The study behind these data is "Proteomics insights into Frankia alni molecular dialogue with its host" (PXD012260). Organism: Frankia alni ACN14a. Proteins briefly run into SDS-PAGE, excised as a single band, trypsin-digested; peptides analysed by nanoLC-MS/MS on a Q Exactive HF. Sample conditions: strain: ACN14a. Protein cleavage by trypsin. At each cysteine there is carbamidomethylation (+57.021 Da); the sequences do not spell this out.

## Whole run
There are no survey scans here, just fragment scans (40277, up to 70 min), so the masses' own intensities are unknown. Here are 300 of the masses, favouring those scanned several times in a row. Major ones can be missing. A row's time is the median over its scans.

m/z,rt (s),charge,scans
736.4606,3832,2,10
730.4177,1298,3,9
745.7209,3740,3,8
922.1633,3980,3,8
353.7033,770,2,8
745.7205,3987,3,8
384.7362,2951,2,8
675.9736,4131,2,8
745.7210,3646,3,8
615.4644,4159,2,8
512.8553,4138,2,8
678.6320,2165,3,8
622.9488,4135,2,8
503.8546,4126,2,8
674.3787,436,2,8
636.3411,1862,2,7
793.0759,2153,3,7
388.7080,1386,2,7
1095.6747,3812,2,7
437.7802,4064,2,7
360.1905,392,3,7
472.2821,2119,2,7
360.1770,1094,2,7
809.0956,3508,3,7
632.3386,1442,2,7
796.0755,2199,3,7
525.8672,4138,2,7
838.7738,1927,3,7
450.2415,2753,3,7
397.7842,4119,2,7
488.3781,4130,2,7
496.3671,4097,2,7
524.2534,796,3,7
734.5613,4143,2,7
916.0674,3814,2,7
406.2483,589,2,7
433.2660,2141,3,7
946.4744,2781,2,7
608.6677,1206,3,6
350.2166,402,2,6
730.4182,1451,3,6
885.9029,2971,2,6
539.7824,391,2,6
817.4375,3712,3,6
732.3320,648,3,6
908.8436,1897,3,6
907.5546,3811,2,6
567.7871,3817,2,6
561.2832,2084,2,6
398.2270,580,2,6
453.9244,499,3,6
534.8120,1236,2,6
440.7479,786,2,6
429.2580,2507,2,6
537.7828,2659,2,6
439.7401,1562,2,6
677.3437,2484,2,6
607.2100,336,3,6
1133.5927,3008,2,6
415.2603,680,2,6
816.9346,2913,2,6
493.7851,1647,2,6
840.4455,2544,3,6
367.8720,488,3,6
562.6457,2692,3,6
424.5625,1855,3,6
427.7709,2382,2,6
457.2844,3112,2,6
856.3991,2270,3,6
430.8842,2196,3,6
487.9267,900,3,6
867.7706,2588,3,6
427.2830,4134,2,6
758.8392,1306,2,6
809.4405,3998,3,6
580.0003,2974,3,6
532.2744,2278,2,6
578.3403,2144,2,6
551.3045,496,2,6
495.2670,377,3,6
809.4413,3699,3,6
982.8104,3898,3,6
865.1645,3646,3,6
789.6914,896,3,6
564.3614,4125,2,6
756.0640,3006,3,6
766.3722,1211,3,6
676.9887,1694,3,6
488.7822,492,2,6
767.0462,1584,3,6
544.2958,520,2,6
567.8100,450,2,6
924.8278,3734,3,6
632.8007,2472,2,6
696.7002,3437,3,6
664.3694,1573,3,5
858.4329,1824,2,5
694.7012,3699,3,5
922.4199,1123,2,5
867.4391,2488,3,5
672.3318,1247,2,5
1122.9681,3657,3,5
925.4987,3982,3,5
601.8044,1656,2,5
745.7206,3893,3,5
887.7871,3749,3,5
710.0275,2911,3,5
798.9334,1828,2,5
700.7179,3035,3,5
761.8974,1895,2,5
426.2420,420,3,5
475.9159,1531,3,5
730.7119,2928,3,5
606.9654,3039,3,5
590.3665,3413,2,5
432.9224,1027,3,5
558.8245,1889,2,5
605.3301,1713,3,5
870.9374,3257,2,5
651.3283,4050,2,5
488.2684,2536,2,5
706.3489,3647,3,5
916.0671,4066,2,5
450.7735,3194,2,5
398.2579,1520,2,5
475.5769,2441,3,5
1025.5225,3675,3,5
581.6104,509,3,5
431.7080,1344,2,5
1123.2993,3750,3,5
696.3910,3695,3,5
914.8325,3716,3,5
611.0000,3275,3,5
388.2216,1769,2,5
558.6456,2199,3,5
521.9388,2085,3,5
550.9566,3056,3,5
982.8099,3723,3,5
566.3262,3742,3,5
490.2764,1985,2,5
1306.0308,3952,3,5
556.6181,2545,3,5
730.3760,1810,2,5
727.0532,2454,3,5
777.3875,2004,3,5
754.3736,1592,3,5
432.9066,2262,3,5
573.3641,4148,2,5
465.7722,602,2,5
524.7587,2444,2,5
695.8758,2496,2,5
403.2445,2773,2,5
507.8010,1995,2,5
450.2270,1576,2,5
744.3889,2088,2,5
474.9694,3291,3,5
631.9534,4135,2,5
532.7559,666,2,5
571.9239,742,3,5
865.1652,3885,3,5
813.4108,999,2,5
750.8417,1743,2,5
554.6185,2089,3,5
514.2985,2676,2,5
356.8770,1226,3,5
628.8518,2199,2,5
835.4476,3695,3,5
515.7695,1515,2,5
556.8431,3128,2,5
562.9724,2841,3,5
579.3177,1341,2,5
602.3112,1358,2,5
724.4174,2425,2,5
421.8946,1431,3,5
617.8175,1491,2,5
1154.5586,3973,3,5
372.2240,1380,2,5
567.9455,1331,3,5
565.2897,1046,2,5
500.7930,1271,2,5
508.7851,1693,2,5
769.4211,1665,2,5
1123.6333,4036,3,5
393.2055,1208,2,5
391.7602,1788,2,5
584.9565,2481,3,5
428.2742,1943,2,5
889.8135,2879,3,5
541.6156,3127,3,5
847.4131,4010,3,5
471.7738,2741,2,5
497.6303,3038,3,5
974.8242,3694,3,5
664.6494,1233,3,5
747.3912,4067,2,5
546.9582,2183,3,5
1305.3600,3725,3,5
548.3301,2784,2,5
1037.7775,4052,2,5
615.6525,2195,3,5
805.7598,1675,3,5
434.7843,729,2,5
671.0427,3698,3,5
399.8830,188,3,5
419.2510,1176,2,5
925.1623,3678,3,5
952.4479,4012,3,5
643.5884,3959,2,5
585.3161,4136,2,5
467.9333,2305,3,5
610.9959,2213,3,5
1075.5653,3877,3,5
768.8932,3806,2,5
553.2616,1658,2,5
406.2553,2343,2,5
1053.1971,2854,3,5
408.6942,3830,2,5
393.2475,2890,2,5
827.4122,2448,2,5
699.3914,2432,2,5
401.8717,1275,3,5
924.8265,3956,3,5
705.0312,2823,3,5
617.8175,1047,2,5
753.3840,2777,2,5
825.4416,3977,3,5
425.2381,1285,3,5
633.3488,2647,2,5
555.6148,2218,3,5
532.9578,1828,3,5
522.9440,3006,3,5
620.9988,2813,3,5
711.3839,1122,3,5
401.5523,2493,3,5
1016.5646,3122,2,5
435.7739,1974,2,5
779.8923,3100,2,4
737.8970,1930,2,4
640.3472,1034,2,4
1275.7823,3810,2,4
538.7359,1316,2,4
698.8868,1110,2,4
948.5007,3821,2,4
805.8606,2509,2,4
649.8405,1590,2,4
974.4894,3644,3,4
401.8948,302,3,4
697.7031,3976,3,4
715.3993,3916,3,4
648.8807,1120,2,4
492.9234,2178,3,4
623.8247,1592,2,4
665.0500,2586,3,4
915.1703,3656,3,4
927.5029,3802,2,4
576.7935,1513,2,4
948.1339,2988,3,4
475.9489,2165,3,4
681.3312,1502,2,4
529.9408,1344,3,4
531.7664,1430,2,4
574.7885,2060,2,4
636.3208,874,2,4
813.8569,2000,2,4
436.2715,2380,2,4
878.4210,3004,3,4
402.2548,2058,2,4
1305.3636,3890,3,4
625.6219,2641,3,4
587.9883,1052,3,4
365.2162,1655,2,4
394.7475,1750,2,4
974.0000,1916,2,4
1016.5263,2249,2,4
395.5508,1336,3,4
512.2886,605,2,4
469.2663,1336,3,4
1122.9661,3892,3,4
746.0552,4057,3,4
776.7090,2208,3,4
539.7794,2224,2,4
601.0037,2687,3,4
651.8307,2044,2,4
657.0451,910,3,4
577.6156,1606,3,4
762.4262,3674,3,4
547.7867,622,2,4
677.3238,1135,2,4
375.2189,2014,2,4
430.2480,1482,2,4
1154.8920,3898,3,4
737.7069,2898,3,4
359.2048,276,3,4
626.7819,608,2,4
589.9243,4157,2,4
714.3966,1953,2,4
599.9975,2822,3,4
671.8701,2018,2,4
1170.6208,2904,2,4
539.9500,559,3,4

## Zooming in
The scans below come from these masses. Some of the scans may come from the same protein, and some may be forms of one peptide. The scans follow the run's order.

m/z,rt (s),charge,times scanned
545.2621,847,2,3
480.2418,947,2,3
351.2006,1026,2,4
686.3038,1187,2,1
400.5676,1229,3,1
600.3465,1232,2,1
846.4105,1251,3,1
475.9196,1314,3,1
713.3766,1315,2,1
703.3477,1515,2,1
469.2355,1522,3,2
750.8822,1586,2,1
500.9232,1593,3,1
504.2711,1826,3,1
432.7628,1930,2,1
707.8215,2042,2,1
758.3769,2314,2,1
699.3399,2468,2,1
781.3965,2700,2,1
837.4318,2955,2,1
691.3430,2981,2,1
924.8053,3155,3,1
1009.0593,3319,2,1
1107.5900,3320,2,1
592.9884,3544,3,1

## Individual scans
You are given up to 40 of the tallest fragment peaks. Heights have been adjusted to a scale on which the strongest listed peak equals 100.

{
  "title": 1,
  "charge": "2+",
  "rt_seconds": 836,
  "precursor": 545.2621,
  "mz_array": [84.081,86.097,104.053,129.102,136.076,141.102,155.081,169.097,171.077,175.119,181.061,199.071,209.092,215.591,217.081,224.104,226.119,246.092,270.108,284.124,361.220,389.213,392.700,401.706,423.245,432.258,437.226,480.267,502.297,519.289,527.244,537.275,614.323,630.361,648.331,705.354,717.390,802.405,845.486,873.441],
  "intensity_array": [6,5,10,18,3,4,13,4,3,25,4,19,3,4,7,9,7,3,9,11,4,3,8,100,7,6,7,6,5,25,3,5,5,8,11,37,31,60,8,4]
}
Fragment ions: 401.706 y8²⁺, 802.405 y8, 705.354 y7, 175.119 y1, 519.289 y5, 199.071 b2-H2O, 155.081 int(PG), 284.124 int(PGE), 648.331 y6, 270.108 b3-H2O, 392.700 y8-H2O²⁺, 226.119 int(APG), 217.081 b2, 437.226 y9²⁺, 432.258 y4, 873.441 y9, 361.220 y3, 169.097 int(AP), 141.102 int(AP-CO)
ID: ESAPGESASVR (99%)
From: Ribonuclease Y (rny, Q0RDW7)
Probably mixed in: MNKSQLVDR [z=2] - 246.092 b2, 389.213 y3, 502.297 y4, 630.361 y5, 717.390 y6, 845.486 y7

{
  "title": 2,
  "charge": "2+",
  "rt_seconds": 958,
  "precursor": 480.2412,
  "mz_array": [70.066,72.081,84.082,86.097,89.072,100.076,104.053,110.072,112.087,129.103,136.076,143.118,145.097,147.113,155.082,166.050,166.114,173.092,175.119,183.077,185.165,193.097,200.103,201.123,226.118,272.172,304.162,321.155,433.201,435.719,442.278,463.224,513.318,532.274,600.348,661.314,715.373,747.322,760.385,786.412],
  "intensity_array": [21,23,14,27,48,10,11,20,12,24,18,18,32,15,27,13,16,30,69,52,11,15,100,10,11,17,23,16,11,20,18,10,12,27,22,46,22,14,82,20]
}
Fragment ions: 200.103 b2, 760.385 y6, 175.119 y1, 183.077 b2-NH3, 661.314 y5, 532.274 y4, 304.162 y2, 72.081 immonium V, 435.719 y7-H2O²⁺, 112.087 immonium R-NH3, 433.201 y3
ID: AQVEVEER (99%)
From: Ribonuclease Y (rny, Q0RDW7)

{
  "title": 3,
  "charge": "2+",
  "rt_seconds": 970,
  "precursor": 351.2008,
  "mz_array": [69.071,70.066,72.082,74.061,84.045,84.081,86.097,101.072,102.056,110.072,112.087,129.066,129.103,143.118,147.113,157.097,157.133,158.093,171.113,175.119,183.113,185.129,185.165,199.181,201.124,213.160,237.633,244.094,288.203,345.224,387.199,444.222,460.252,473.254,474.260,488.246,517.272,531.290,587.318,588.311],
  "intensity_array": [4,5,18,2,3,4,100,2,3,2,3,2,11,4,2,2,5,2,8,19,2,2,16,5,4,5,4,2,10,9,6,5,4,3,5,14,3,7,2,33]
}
Fragment ions: 86.097 immonium L/I, 588.311 y6, 175.119 y1, 72.082 immonium V, 345.224 y3, 171.113 b2, 531.290 y5, 460.252 y4, 143.118 a2, 112.087 immonium R-NH3, 101.072 int(GA-CO), 158.093 y1-NH3, 129.066 int(GA), 244.094 int(GAD)
ID: IGADVAR (99%)
From: Ribonuclease Y (rny, Q0RDW7)

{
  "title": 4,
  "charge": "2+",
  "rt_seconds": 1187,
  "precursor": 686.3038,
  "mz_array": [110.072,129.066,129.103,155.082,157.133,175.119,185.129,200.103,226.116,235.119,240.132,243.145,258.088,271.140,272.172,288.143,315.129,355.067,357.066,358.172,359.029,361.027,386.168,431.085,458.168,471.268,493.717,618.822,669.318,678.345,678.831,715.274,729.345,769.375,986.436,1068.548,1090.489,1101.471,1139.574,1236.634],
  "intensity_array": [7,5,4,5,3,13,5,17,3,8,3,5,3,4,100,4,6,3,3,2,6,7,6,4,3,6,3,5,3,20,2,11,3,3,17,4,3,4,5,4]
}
Fragment ions: 272.172 y2, 986.436 y9, 200.103 b3, 175.119 y1, 386.168 b5, 315.129 int(GAAD), 129.066 b2, 243.145 a4, 271.140 b4, 1101.471 y10, 458.168 int(PCAE), 493.717 y9²⁺, 358.172 a5
ID: AGAADPCAEAADPR (99%)
From: Uroporphyrinogen decarboxylase (hemE, Q0RNY5)

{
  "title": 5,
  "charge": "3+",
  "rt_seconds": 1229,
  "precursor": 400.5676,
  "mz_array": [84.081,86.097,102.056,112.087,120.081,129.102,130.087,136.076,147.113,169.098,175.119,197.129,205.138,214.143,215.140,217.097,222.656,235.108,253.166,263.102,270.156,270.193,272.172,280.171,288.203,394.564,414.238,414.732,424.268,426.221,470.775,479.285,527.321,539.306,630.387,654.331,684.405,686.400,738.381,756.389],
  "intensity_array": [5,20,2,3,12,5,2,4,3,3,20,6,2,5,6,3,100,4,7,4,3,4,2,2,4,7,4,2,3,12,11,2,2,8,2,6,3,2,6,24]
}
Fragment ions: 222.656 y3²⁺, 756.389 b6, 86.097 immonium L/I, 175.119 y1, 470.775 y7-NH3²⁺, 394.564 p-H2O³⁺, 215.140 a2, 738.381 b6-H2O, 214.143 y3-NH3²⁺, 270.193 int(LR), 112.087 immonium R-NH3, 280.171 y4²⁺, 479.285 y7²⁺, 102.056 a1
ID: EILREDLRR (99%)
From: Serine O-acetyltransferase (FRAAL6257, Q0RCE5)

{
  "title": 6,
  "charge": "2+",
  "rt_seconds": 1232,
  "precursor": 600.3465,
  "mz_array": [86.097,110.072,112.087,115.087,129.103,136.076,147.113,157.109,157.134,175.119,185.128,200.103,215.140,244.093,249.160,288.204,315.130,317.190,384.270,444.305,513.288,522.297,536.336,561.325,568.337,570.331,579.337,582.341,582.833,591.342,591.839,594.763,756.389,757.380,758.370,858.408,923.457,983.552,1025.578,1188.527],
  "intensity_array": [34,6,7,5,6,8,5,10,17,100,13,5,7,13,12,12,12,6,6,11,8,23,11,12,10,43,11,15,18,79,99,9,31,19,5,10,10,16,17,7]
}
Fragment ions: 175.119 y1, 591.839 p-NH3²⁺, 591.342 p-H2O²⁺, 86.097 immonium L/I, 756.389 b6, 1025.578 b8, 444.305 y3, 157.109 y1-H2O, 513.288 b8²⁺, 112.087 immonium R-NH3, 215.140 a2
ID: EILREDLRR (65%); or something else (35%)
From: Serine O-acetyltransferase (FRAAL6257, Q0RCE5), if the peptide is right

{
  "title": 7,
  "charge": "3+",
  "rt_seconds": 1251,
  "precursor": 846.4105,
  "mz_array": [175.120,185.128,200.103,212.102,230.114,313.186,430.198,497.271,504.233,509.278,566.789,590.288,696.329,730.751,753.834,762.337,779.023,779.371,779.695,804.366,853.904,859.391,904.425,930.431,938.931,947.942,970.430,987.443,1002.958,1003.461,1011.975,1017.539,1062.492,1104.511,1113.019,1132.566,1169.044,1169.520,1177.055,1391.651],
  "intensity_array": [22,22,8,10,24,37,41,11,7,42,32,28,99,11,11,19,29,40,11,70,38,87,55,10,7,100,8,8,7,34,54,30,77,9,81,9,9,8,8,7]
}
Fragment ions: 947.942 y19²⁺, 696.329 y14²⁺, 1113.019 y22²⁺, 1062.492 y21²⁺, 804.366 y16²⁺, 904.425 y18²⁺, 1011.975 y20²⁺, 509.278 y10²⁺, 853.904 y17²⁺, 313.186 b3, 1003.461 y20-NH3²⁺, 566.789 y11²⁺, 1017.539 y10, 230.114 int(QT), 185.128 b2, 175.120 y1, 497.271 b5-H2O, 753.834 y15²⁺, 212.102 int(QT-H2O), 1132.566 y11, 1104.511 y22-NH3²⁺, 1177.055 y23²⁺, 200.103 int(AQ), 1002.958 y20-H2O²⁺, 938.931 y19-H2O²⁺, 1391.651 y14
ID: LAQTTQSTVTDGSDDGAATSTTRPR (99%)
From: Uncharacterized protein (FRAAL5536, Q0REE1)

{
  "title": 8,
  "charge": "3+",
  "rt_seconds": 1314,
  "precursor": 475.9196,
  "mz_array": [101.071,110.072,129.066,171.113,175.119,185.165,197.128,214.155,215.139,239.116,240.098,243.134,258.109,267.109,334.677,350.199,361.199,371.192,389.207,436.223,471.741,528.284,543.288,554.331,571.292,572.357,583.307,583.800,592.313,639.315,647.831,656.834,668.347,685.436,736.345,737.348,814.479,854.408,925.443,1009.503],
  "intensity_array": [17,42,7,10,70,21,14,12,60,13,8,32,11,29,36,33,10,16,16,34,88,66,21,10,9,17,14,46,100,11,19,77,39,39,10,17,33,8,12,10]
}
Fragment ions: 592.313 y11²⁺, 471.741 y9²⁺, 656.834 y12²⁺, 175.119 y1, 528.284 y10²⁺, 215.139 a2, 583.800 y11-NH3²⁺, 436.223 y8²⁺, 350.199 y6²⁺, 243.134 b2, 543.288 y5, 647.831 y12-H2O²⁺, 101.071 immonium Q, 371.192 b3, 583.307 y11-H2O²⁺, 925.443 y9-NH3, 258.109 int(EQ), 240.098 int(EQ-H2O), 854.408 y8-NH3, 129.066 int(AG)
ID: IEQIAGDRPGVDR (99%)
From: Ribonuclease Y (rny, Q0RDW7)

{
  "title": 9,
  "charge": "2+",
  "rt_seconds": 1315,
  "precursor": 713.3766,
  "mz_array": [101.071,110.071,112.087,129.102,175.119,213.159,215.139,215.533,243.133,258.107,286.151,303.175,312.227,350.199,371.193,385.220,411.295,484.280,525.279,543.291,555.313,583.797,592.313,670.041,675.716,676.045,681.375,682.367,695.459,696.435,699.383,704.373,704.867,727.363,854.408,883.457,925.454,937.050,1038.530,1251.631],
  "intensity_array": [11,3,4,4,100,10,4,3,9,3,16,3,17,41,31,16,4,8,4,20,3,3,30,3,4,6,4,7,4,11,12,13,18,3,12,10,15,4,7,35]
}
The same neutral mass as scan 8, at another charge and at about the same time. Shared peaks include that scan's b2, b3, y1, y5, y6²⁺ and y11²⁺.
Fragment ions: 175.119 y1, 350.199 y6²⁺, 1251.631 b12, 371.193 b3, 592.313 y11²⁺, 543.291 y5, 704.867 p-NH3²⁺, 925.454 y9-NH3, 704.373 p-H2O²⁺, 699.383 y6, 854.408 y8-NH3, 101.071 immonium Q, 883.457 b8, 243.133 b2, 484.280 b4, 682.367 y6-NH3, 1038.530 y10-NH3, 215.139 a2, 681.375 y6-H2O, 525.279 y5-H2O, 112.087 immonium R-NH3, 727.363 b7, 555.313 b5, 583.797 y11-NH3²⁺, 258.107 int(EQ)
ID: IEQIAGDRPGVDR (99%)
From: Ribonuclease Y (rny, Q0RDW7)

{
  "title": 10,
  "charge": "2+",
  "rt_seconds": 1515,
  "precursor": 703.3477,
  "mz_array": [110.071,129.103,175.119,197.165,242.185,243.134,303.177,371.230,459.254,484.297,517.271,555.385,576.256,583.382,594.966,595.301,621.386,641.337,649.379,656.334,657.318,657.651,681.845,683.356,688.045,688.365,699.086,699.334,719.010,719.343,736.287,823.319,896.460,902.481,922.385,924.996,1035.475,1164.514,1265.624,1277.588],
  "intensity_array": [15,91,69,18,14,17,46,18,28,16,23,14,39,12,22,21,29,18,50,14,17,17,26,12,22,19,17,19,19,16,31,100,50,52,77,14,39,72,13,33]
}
Fragment ions: 823.319 y7, 922.385 y8, 1164.514 y10, 175.119 y1, 576.256 y5, 1035.475 y9, 1277.588 y11, 736.287 y6, 371.230 b3, 243.134 int(LE), 555.385 a5, 242.185 b2, 583.382 b5
ID: KLEIVSCPSCGR (99%)
From: 4-hydroxy-3-methylbut-2-en-1-yl diphosphate synthase (flavodoxin) (ispG, Q0RDR2)

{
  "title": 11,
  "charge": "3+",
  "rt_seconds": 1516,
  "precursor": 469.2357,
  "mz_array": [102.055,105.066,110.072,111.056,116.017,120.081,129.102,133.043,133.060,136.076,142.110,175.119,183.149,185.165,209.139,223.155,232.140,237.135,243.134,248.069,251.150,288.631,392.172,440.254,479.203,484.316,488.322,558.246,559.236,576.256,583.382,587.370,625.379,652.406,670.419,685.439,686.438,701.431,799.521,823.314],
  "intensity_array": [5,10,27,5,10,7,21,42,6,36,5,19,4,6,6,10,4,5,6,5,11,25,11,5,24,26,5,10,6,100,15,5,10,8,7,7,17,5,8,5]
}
Same neutral mass as scan 10, in a different charge state and at about the same time. Recurring here: that scan's b5, y1, y5 and y7.
Fragment ions: 576.256 y5, 133.043 immonium C(cam), 484.316 b4, 288.631 y5²⁺, 479.203 y4, 175.119 y1, 583.382 b5, 392.172 y3, 558.246 y5-H2O, 652.406 b6-H2O, 670.419 b6, 559.236 y5-NH3, 243.134 int(LE), 102.055 immonium E, 248.069 int(SC), 823.314 y7, 232.140 y2
ID: KLEIVSCPSCGR (99%)
From: 4-hydroxy-3-methylbut-2-en-1-yl diphosphate synthase (flavodoxin) (ispG, Q0RDR2)

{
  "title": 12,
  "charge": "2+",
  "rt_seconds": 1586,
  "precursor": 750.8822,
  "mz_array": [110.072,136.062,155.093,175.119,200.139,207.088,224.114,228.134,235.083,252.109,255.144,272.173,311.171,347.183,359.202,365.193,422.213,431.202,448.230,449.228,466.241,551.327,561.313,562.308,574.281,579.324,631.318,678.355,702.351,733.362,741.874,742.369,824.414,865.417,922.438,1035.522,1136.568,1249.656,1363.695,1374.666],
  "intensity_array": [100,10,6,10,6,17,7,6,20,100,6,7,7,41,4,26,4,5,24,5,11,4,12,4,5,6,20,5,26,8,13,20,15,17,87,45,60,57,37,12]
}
Fragment ions: 110.072 immonium H, 252.109 b2, 922.438 y10, 1136.568 y12, 1249.656 y13, 1035.522 y11, 347.183 b3-H2O, 1363.695 y14, 702.351 y8, 365.193 b3, 448.230 b4-H2O, 742.369 p-NH3²⁺, 631.318 y7, 235.083 b2-NH3, 865.417 y9, 741.874 p-H2O²⁺, 561.313 b5-H2O, 466.241 b4, 175.119 y1, 224.114 a2, 272.173 y2, 228.134 int(NL), 200.139 int(NL-CO), 579.324 b5, 255.144 y2-NH3, 551.327 a5, 359.202 y3
ID: HNLTIGYAGGSASPR (99%)
From: Serine O-acetyltransferase (FRAAL6257, Q0RCE5)

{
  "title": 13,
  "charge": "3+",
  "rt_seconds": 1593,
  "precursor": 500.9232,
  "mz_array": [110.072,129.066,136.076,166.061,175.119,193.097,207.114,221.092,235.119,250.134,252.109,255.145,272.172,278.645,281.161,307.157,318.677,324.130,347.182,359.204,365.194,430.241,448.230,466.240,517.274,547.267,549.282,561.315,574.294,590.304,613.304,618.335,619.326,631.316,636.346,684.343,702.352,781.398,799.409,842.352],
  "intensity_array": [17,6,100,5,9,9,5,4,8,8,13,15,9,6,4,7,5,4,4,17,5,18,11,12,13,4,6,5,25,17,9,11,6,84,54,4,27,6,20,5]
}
The same neutral mass as scan 12, in a different charge state and at about the same time. The peaks in common include scan 12's b2, b3, b4, y1, y2, y3, y7 and y8.
Fragment ions: 136.076 immonium Y, 631.316 y7, 636.346 b6, 702.352 y8, 574.294 y6, 799.409 b7, 430.241 y4, 359.204 y3, 110.072 immonium H, 255.145 y2-NH3, 517.274 y5, 252.109 b2, 466.240 b4, 448.230 b4-H2O, 618.335 b6-H2O, 175.119 y1, 193.097 int(GY-CO), 613.304 y7-H2O, 272.172 y2, 250.134 y5-H2O²⁺, 307.157 y7-H2O²⁺, 278.645 y6-H2O²⁺, 129.066 int(AG), 781.398 b7-H2O, 619.326 b6-NH3, 561.315 b5-H2O, 318.677 b6²⁺, 365.194 b3, 207.114 y4-NH3²⁺, 221.092 int(GY), 347.182 b3-H2O, 281.161 b5-H2O²⁺, 684.343 y8-H2O
ID: HNLTIGYAGGSASPR (99%)
From: Serine O-acetyltransferase (FRAAL6257, Q0RCE5)

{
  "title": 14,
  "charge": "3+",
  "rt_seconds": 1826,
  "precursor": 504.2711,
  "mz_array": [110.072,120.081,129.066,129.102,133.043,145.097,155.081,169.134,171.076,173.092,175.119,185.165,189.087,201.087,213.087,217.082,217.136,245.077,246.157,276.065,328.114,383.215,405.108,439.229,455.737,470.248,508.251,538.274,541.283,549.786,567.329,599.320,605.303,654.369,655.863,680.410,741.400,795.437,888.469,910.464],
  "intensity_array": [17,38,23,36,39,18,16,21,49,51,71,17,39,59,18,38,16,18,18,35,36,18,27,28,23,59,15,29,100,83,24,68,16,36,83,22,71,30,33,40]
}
Fragment ions: 655.863 y11²⁺, 549.786 y9²⁺, 175.119 y1, 599.320 y10²⁺, 201.087 b2, 173.092 a2, 110.072 immonium H
ID: AELVSTIEHEARR (90%)
From: Ribonuclease Y (rny, Q0RDW7)
Probably mixed in: TDCDEFSLASHAR [z=3] - 217.082 b2, 246.157 y2, 383.215 y3, 470.248 y4, 541.283 y5, 654.369 y6, 741.400 y7, 888.469 y8

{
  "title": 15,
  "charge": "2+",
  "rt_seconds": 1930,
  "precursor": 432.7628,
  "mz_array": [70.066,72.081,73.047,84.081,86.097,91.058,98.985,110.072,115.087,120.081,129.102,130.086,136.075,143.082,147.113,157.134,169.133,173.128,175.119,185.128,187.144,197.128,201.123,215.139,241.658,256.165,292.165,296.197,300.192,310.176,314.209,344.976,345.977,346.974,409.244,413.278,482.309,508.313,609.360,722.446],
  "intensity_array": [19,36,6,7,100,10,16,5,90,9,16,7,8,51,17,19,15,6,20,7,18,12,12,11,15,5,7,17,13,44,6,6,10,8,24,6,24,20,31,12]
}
Fragment ions: 86.097 immonium L/I, 115.087 a2, 143.082 b2, 310.176 y2, 72.081 immonium V, 609.360 y5, 409.244 y3, 508.313 y4, 157.134 int(AL-CO), 187.144 int(LT-CO), 147.113 y1, 296.197 int(LTV-H2O), 129.102 y1-H2O, 300.192 int(TVV), 722.446 y6, 201.123 int(TV), 197.128 int(LT-H2O), 215.139 int(LT), 136.075 immonium Y, 84.081 immonium K-NH3, 130.086 y1-NH3, 185.128 int(AL), 292.165 y2-H2O, 314.209 int(LTV), 413.278 int(LTVV), 173.128 int(TV-CO), 256.165 b3
ID: AALTVVYK (99%)
From: Serine O-acetyltransferase (FRAAL6257, Q0RCE5)

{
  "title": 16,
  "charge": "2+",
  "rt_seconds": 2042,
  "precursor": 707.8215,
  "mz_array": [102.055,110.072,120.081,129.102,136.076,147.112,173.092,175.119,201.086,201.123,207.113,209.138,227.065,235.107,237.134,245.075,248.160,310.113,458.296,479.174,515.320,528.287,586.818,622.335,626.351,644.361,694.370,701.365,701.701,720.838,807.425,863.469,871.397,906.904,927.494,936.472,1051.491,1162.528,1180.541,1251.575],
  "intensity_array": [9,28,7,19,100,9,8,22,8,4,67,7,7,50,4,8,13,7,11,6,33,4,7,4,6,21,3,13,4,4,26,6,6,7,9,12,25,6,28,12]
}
Fragment ions: 136.076 immonium Y, 207.113 a2, 235.107 b2, 515.320 y5, 1180.541 y10, 807.425 y7, 1051.491 y9, 644.361 y6, 129.102 y1-H2O, 248.160 y2, 1251.575 y11, 936.472 y8, 458.296 y4, 147.112 y1, 102.055 immonium E, 173.092 int(AE-CO), 201.086 int(AE), 245.075 int(ED), 227.065 int(ED-H2O), 626.351 y6-H2O, 479.174 b4, 1162.528 y10-H2O
ID: YAEDEYEGPLTK (99%)
From: Endolytic murein transglycosylase (mltG, Q0RF67)

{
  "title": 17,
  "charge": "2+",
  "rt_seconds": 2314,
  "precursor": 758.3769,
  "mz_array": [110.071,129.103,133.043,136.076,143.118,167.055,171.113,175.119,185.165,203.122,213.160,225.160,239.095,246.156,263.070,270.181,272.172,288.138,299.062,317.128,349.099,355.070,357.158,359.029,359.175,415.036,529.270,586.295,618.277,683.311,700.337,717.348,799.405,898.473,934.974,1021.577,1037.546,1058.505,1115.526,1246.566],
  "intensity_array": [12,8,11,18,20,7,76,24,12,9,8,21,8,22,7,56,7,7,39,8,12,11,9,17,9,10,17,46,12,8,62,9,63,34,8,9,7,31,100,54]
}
Fragment ions: 1115.526 y11, 171.113 b2, 799.405 y8, 700.337 y7, 270.181 b3, 1246.566 y12, 586.295 y6, 898.473 y9, 1058.505 y10, 175.119 y1, 246.156 y2, 143.118 a2, 529.270 y5, 349.099 int(MGC), 618.277 b6, 133.043 immonium C(cam), 717.348 b7, 359.175 int(CVV), 683.311 y7-NH3, 317.128 int(GCV), 288.138 int(VMG)
ID: VAVMGCVVNGPGEAR (99%)
From: 4-hydroxy-3-methylbut-2-en-1-yl diphosphate synthase (flavodoxin) (ispG, Q0RDR2)

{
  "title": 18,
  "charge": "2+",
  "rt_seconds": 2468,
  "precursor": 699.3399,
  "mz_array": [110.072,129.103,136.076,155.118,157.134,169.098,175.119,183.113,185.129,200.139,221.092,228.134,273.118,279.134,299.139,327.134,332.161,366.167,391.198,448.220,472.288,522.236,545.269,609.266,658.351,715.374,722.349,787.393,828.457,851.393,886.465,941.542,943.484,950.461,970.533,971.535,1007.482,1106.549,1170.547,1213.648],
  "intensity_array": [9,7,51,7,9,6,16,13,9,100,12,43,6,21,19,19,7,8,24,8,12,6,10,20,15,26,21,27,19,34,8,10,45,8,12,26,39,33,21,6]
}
Fragment ions: 200.139 a2, 136.076 immonium Y, 943.484 y9-CH4SO, 228.134 b2, 1007.482 y9, 851.393 y7, 1106.549 y10-CH4SO, 787.393 y7-CH4SO, 391.198 b3, 1170.547 y10, 722.349 y6, 609.266 y5, 175.119 y1, 221.092 int(YG), 545.269 y5-CH4SO, 950.461 y8, 448.220 b4, 886.465 y8-CH4SO, 522.236 y4
ID: NLYGVELSEM(ox)AR (99%)
From: Serine O-acetyltransferase (FRAAL6257, Q0RCE5)
Probably mixed in: IASGQLLGADTPVR [z=2] - 185.129 b2, 472.288 y4, 658.351 y6, 715.374 y7, 828.457 y8, 941.542 y9, 1213.648 y12

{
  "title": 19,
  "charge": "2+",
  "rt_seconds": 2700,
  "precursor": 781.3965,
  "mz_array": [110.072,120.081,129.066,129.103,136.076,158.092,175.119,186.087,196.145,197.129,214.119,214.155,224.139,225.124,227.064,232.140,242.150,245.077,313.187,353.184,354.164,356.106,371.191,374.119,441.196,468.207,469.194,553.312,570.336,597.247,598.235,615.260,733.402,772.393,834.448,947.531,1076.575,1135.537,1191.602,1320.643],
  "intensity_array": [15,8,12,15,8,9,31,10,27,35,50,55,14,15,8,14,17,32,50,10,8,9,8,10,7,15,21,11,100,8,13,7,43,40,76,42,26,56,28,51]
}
Fragment ions: 570.336 y5, 834.448 y7, 214.155 a2, 1320.643 y11, 733.402 y6, 947.531 y8, 772.393 p-H2O²⁺, 245.077 int(ED), 175.119 y1, 1191.602 y10, 1076.575 y9, 469.194 b4-NH3, 242.150 b2, 468.207 b4-H2O, 225.124 b2-NH3, 224.139 b2-H2O, 598.235 b5-NH3, 553.312 y5-NH3, 353.184 b3-H2O, 374.119 int(EDE), 186.087 int(GQ), 158.092 y1-NH3, 356.106 int(EDE-H2O), 136.076 immonium Y, 597.247 b5-H2O, 371.191 b3, 354.164 b3-NH3, 615.260 b5
ID: QIEDELTYPGQIR (99%)
From: Ribonuclease Y (rny, Q0RDW7)

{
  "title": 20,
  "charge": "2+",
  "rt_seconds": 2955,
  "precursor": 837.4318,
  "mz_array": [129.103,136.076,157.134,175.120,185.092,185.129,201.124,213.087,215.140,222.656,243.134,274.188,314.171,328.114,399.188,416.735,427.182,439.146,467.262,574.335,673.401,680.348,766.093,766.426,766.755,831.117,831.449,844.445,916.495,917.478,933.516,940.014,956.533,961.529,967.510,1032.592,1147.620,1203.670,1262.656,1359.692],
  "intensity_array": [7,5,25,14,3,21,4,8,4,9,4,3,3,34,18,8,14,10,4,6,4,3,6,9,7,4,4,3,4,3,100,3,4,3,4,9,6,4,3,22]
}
Fragment ions: 933.516 y8, 328.114 int(PDD), 157.134 a2, 1359.692 y12, 185.129 b2, 427.182 int(PDDV), 175.120 y1, 1032.592 y9, 213.087 int(PD), 574.335 y5, 1147.620 y10, 136.076 immonium Y, 201.124 int(VT), 215.140 int(LE-CO), 916.495 y8-NH3, 467.262 y8²⁺, 673.401 y6, 243.134 int(LE), 680.348 y12²⁺, 314.171 b3, 185.092 int(PD-CO), 274.188 y2
ID: ALEPDDVPYVTQAVR selected as M+1 (99%)
From: Uroporphyrinogen decarboxylase (hemE, Q0RNY5)

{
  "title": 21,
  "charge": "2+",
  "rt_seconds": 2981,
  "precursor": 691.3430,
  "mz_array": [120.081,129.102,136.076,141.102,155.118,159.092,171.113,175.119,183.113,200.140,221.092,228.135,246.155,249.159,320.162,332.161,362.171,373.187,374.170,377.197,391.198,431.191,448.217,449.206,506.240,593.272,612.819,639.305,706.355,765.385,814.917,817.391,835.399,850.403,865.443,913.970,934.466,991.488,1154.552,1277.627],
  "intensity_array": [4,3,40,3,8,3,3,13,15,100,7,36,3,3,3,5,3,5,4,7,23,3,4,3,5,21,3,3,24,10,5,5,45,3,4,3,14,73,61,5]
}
Against scan 18, the neutral mass is about 15.99 Da lighter. The peaks in common include that scan's b2, b3, b4 and y1. Moved by the same mass: that scan's y4 to 506.240, y5 to 593.272, y6 to 706.355, y7 to 835.399, y8 to 934.466.
Fragment ions: 200.140 a2, 991.488 y9, 1154.552 y10, 835.399 y7, 136.076 immonium Y, 228.135 b2, 706.355 y6, 391.198 b3, 593.272 y5, 934.466 y8, 175.119 y1, 377.197 y3, 221.092 int(YG), 506.240 y4, 817.391 y7-H2O, 373.187 b3-H2O, 448.217 b4, 374.170 b3-NH3, 320.162 int(YGV), 431.191 b4-NH3, 449.206 int(YGVE), 246.155 y2
ID: NLYGVELSEMAR (99%)
From: Serine O-acetyltransferase (FRAAL6257, Q0RCE5)

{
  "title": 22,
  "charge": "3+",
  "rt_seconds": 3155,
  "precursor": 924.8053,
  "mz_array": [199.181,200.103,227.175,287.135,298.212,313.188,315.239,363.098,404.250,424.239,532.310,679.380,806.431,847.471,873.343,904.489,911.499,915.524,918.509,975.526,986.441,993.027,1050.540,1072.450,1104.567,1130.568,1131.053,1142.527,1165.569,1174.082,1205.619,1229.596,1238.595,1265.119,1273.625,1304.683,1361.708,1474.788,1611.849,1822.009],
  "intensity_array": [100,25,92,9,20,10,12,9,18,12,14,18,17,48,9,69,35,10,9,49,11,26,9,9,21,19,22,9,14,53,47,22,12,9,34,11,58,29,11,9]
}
Fragment ions: 199.181 a2, 227.175 b2, 904.489 y9, 1361.708 y14, 1174.082 y22²⁺, 975.526 y10, 847.471 y8, 1205.619 y12, 911.499 y18²⁺, 1273.625 y24²⁺, 1474.788 y15, 993.027 y19²⁺, 200.103 int(AQ), 1229.596 y23-NH3²⁺, 1104.567 y11, 298.212 b3, 1130.568 y21²⁺, 679.380 y6, 404.250 y4, 806.431 y16²⁺, 532.310 y5, 1165.569 y22-NH3²⁺, 424.239 y8²⁺, 1611.849 y16, 1304.683 y13, 313.188 int(LAQ), 1822.009 y18, 363.098 int(SCD), 287.135 int(AQS), 1050.540 y20²⁺, 1265.119 y24-NH3²⁺
ID: LLAQSCDYPLHLGVTEAGPAFQGTVK (99%)
From: 4-hydroxy-3-methylbut-2-en-1-yl diphosphate synthase (flavodoxin) (ispG, Q0RDR2)

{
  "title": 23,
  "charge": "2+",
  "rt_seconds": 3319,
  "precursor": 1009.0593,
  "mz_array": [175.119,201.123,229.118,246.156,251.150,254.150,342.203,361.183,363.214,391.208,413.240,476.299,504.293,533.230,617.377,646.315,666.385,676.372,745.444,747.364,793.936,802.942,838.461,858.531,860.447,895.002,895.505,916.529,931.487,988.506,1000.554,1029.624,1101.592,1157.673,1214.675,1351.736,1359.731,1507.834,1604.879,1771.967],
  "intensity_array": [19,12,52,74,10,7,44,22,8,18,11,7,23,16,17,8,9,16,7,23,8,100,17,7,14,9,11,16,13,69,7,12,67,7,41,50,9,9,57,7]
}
Fragment ions: 802.942 y16²⁺, 246.156 y2, 988.506 y10, 1101.592 y11, 1604.879 y16, 229.118 b2, 1351.736 y13, 342.203 b3, 1214.675 y12, 504.293 int(PGVHL), 747.364 y7, 361.183 y3, 175.119 y1, 391.208 int(PGVH), 617.377 int(PGVHLL), 838.461 y17²⁺, 533.230 y5, 676.372 y13²⁺, 916.529 b9, 860.447 y8, 931.487 y9, 201.123 a2, 413.240 b4, 895.505 y18²⁺ iso1, 251.150 int(HL), 1507.834 y15, 666.385 b7, 895.002 y18²⁺, 646.315 y6, 793.936 y16-H2O²⁺, 1000.554 p-NH3²⁺, 254.150 int(PGV), 1771.967 b18, 1157.673 b12
ID: VELAPGVHLLGAITIGDDAR (99%)
From: Serine O-acetyltransferase (FRAAL6257, Q0RCE5)

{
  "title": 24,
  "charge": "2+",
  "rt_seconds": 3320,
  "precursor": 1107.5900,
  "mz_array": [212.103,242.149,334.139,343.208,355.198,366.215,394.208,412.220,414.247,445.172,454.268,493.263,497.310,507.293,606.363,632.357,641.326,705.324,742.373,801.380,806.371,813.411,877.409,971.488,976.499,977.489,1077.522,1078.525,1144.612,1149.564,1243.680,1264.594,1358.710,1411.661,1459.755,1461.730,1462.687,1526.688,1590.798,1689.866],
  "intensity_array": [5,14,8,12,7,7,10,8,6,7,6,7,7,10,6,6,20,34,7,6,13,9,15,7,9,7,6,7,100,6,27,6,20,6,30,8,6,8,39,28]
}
Fragment ions: 1144.612 y12, 1590.798 y16, 1459.755 y15, 1689.866 y17, 1243.680 y13, 1358.710 y14, 343.208 y3, 507.293 b6-H2O, 394.208 b5-H2O, 412.220 b5, 971.488 b10, 355.198 int(PGSI), 606.363 b7-H2O, 454.268 int(PGSIV), 632.357 y6, 414.247 y4, 212.103 int(GPG)
ID: IGPGSIVMTDVPAGSTVFAAPAR (90%)
From: Serine O-acetyltransferase (FRAAL6257, Q0RCE5)
Probably mixed in: IQEGFLDFDATVATPDQM(ox)AK [z=2] - 242.149 b2, 705.324 y6, 806.371 y7, 877.409 y8, 1077.522 y10

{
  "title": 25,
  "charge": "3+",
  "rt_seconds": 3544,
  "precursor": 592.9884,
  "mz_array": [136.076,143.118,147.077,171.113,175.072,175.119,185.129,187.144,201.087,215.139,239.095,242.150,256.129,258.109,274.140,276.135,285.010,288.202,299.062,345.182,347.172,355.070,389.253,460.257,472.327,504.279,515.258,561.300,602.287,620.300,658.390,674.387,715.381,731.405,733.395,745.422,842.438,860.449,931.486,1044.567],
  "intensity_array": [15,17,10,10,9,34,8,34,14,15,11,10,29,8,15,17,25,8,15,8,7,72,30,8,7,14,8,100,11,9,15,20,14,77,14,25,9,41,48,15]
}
Fragment ions: 561.300 y5, 731.405 y7, 931.486 y9, 860.449 y8, 187.144 int(TI-CO), 175.119 y1, 389.253 y3, 256.129 b3-H2O, 674.387 y6, 276.135 int(AFG), 143.118 int(VA-CO), 274.140 b3, 1044.567 y10, 215.139 int(TI), 504.279 y4, 733.395 b8, 715.381 b8-H2O, 201.087 int(AE), 602.287 b7-H2O, 242.150 int(GAL), 147.077 a2, 171.113 int(VA), 175.072 b2, 842.438 y8-H2O, 620.300 b7, 258.109 int(AEG), 288.202 y2, 345.182 b4, 185.129 int(AL), 347.172 int(AFGA)
ID: SSVAFGALLAEGIGDTIR (99%)
From: 4-hydroxy-3-methylbut-2-en-1-yl diphosphate synthase (flavodoxin) (ispG, Q0RDR2)

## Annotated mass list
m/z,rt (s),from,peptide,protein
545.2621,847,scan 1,ESAPGESASVR,rny
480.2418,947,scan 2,AQVEVEER,rny
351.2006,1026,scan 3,IGADVAR,rny
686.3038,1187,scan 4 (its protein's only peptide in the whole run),AGAADPCAEAADPR,hemE (rests on one peptide)
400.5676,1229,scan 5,EILREDLRR,Serine O-acetyltransferase (Q0RCE5)
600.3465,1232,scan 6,EILREDLRR (uncertain),"Serine O-acetyltransferase (Q0RCE5), if the peptide is right"
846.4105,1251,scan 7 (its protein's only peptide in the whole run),LAQTTQSTVTDGSDDGAATSTTRPR,Uncharacterized protein (Q0REE1) (rests on one peptide)
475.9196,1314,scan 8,IEQIAGDRPGVDR,rny
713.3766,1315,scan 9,IEQIAGDRPGVDR,rny
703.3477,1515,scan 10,KLEIVSCPSCGR,ispG
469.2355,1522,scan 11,KLEIVSCPSCGR,ispG
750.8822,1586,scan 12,HNLTIGYAGGSASPR,Serine O-acetyltransferase (Q0RCE5)
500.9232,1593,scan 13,HNLTIGYAGGSASPR,Serine O-acetyltransferase (Q0RCE5)
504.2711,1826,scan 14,AELVSTIEHEARR,rny
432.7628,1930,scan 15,AALTVVYK,Serine O-acetyltransferase (Q0RCE5)
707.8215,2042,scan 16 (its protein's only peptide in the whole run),YAEDEYEGPLTK,mltG (rests on one peptide)
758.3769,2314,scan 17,VAVMGCVVNGPGEAR,ispG
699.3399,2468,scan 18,NLYGVELSEM(ox)AR,Serine O-acetyltransferase (Q0RCE5)
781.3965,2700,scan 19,QIEDELTYPGQIR,rny
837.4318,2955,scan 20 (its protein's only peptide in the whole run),ALEPDDVPYVTQAVR selected as M+1,hemE (rests on one peptide)
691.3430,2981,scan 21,NLYGVELSEMAR,Serine O-acetyltransferase (Q0RCE5)
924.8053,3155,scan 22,LLAQSCDYPLHLGVTEAGPAFQGTVK,ispG
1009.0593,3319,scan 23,VELAPGVHLLGAITIGDDAR,Serine O-acetyltransferase (Q0RCE5)
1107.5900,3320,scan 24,IGPGSIVMTDVPAGSTVFAAPAR,Serine O-acetyltransferase (Q0RCE5)
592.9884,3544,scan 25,SSVAFGALLAEGIGDTIR,ispG

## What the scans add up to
- Scans 1, 2, 3, 8, 9, 14 and 19: 6 peptides of Ribonuclease Y (rny, Q0RDW7). These scans cover residues 184-194, 362-374, 496-503, 590-596, 653-665 and 699-711 of its 725 residues.
- Scans 4 and 20: 2 peptides of Uroporphyrinogen decarboxylase (hemE, Q0RNY5). These scans cover residues 82-95 and 225-239 of its 452 residues.
- Scans 5, 12, 13, 15, 18, 21, 23 and 24: 6 peptides of Serine O-acetyltransferase (FRAAL6257, Q0RCE5). These scans cover residues 66-74, 105-112, 121-132, 161-175 and 184-226 of its 233 residues. Scan 6 may belong here too.
- Scans 10, 11, 17, 22 and 25: 4 peptides of 4-hydroxy-3-methylbut-2-en-1-yl diphosphate synthase (flavodoxin) (ispG, Q0RDR2). These scans cover residues 204-247, 274-285 and 310-324 of its 384 residues.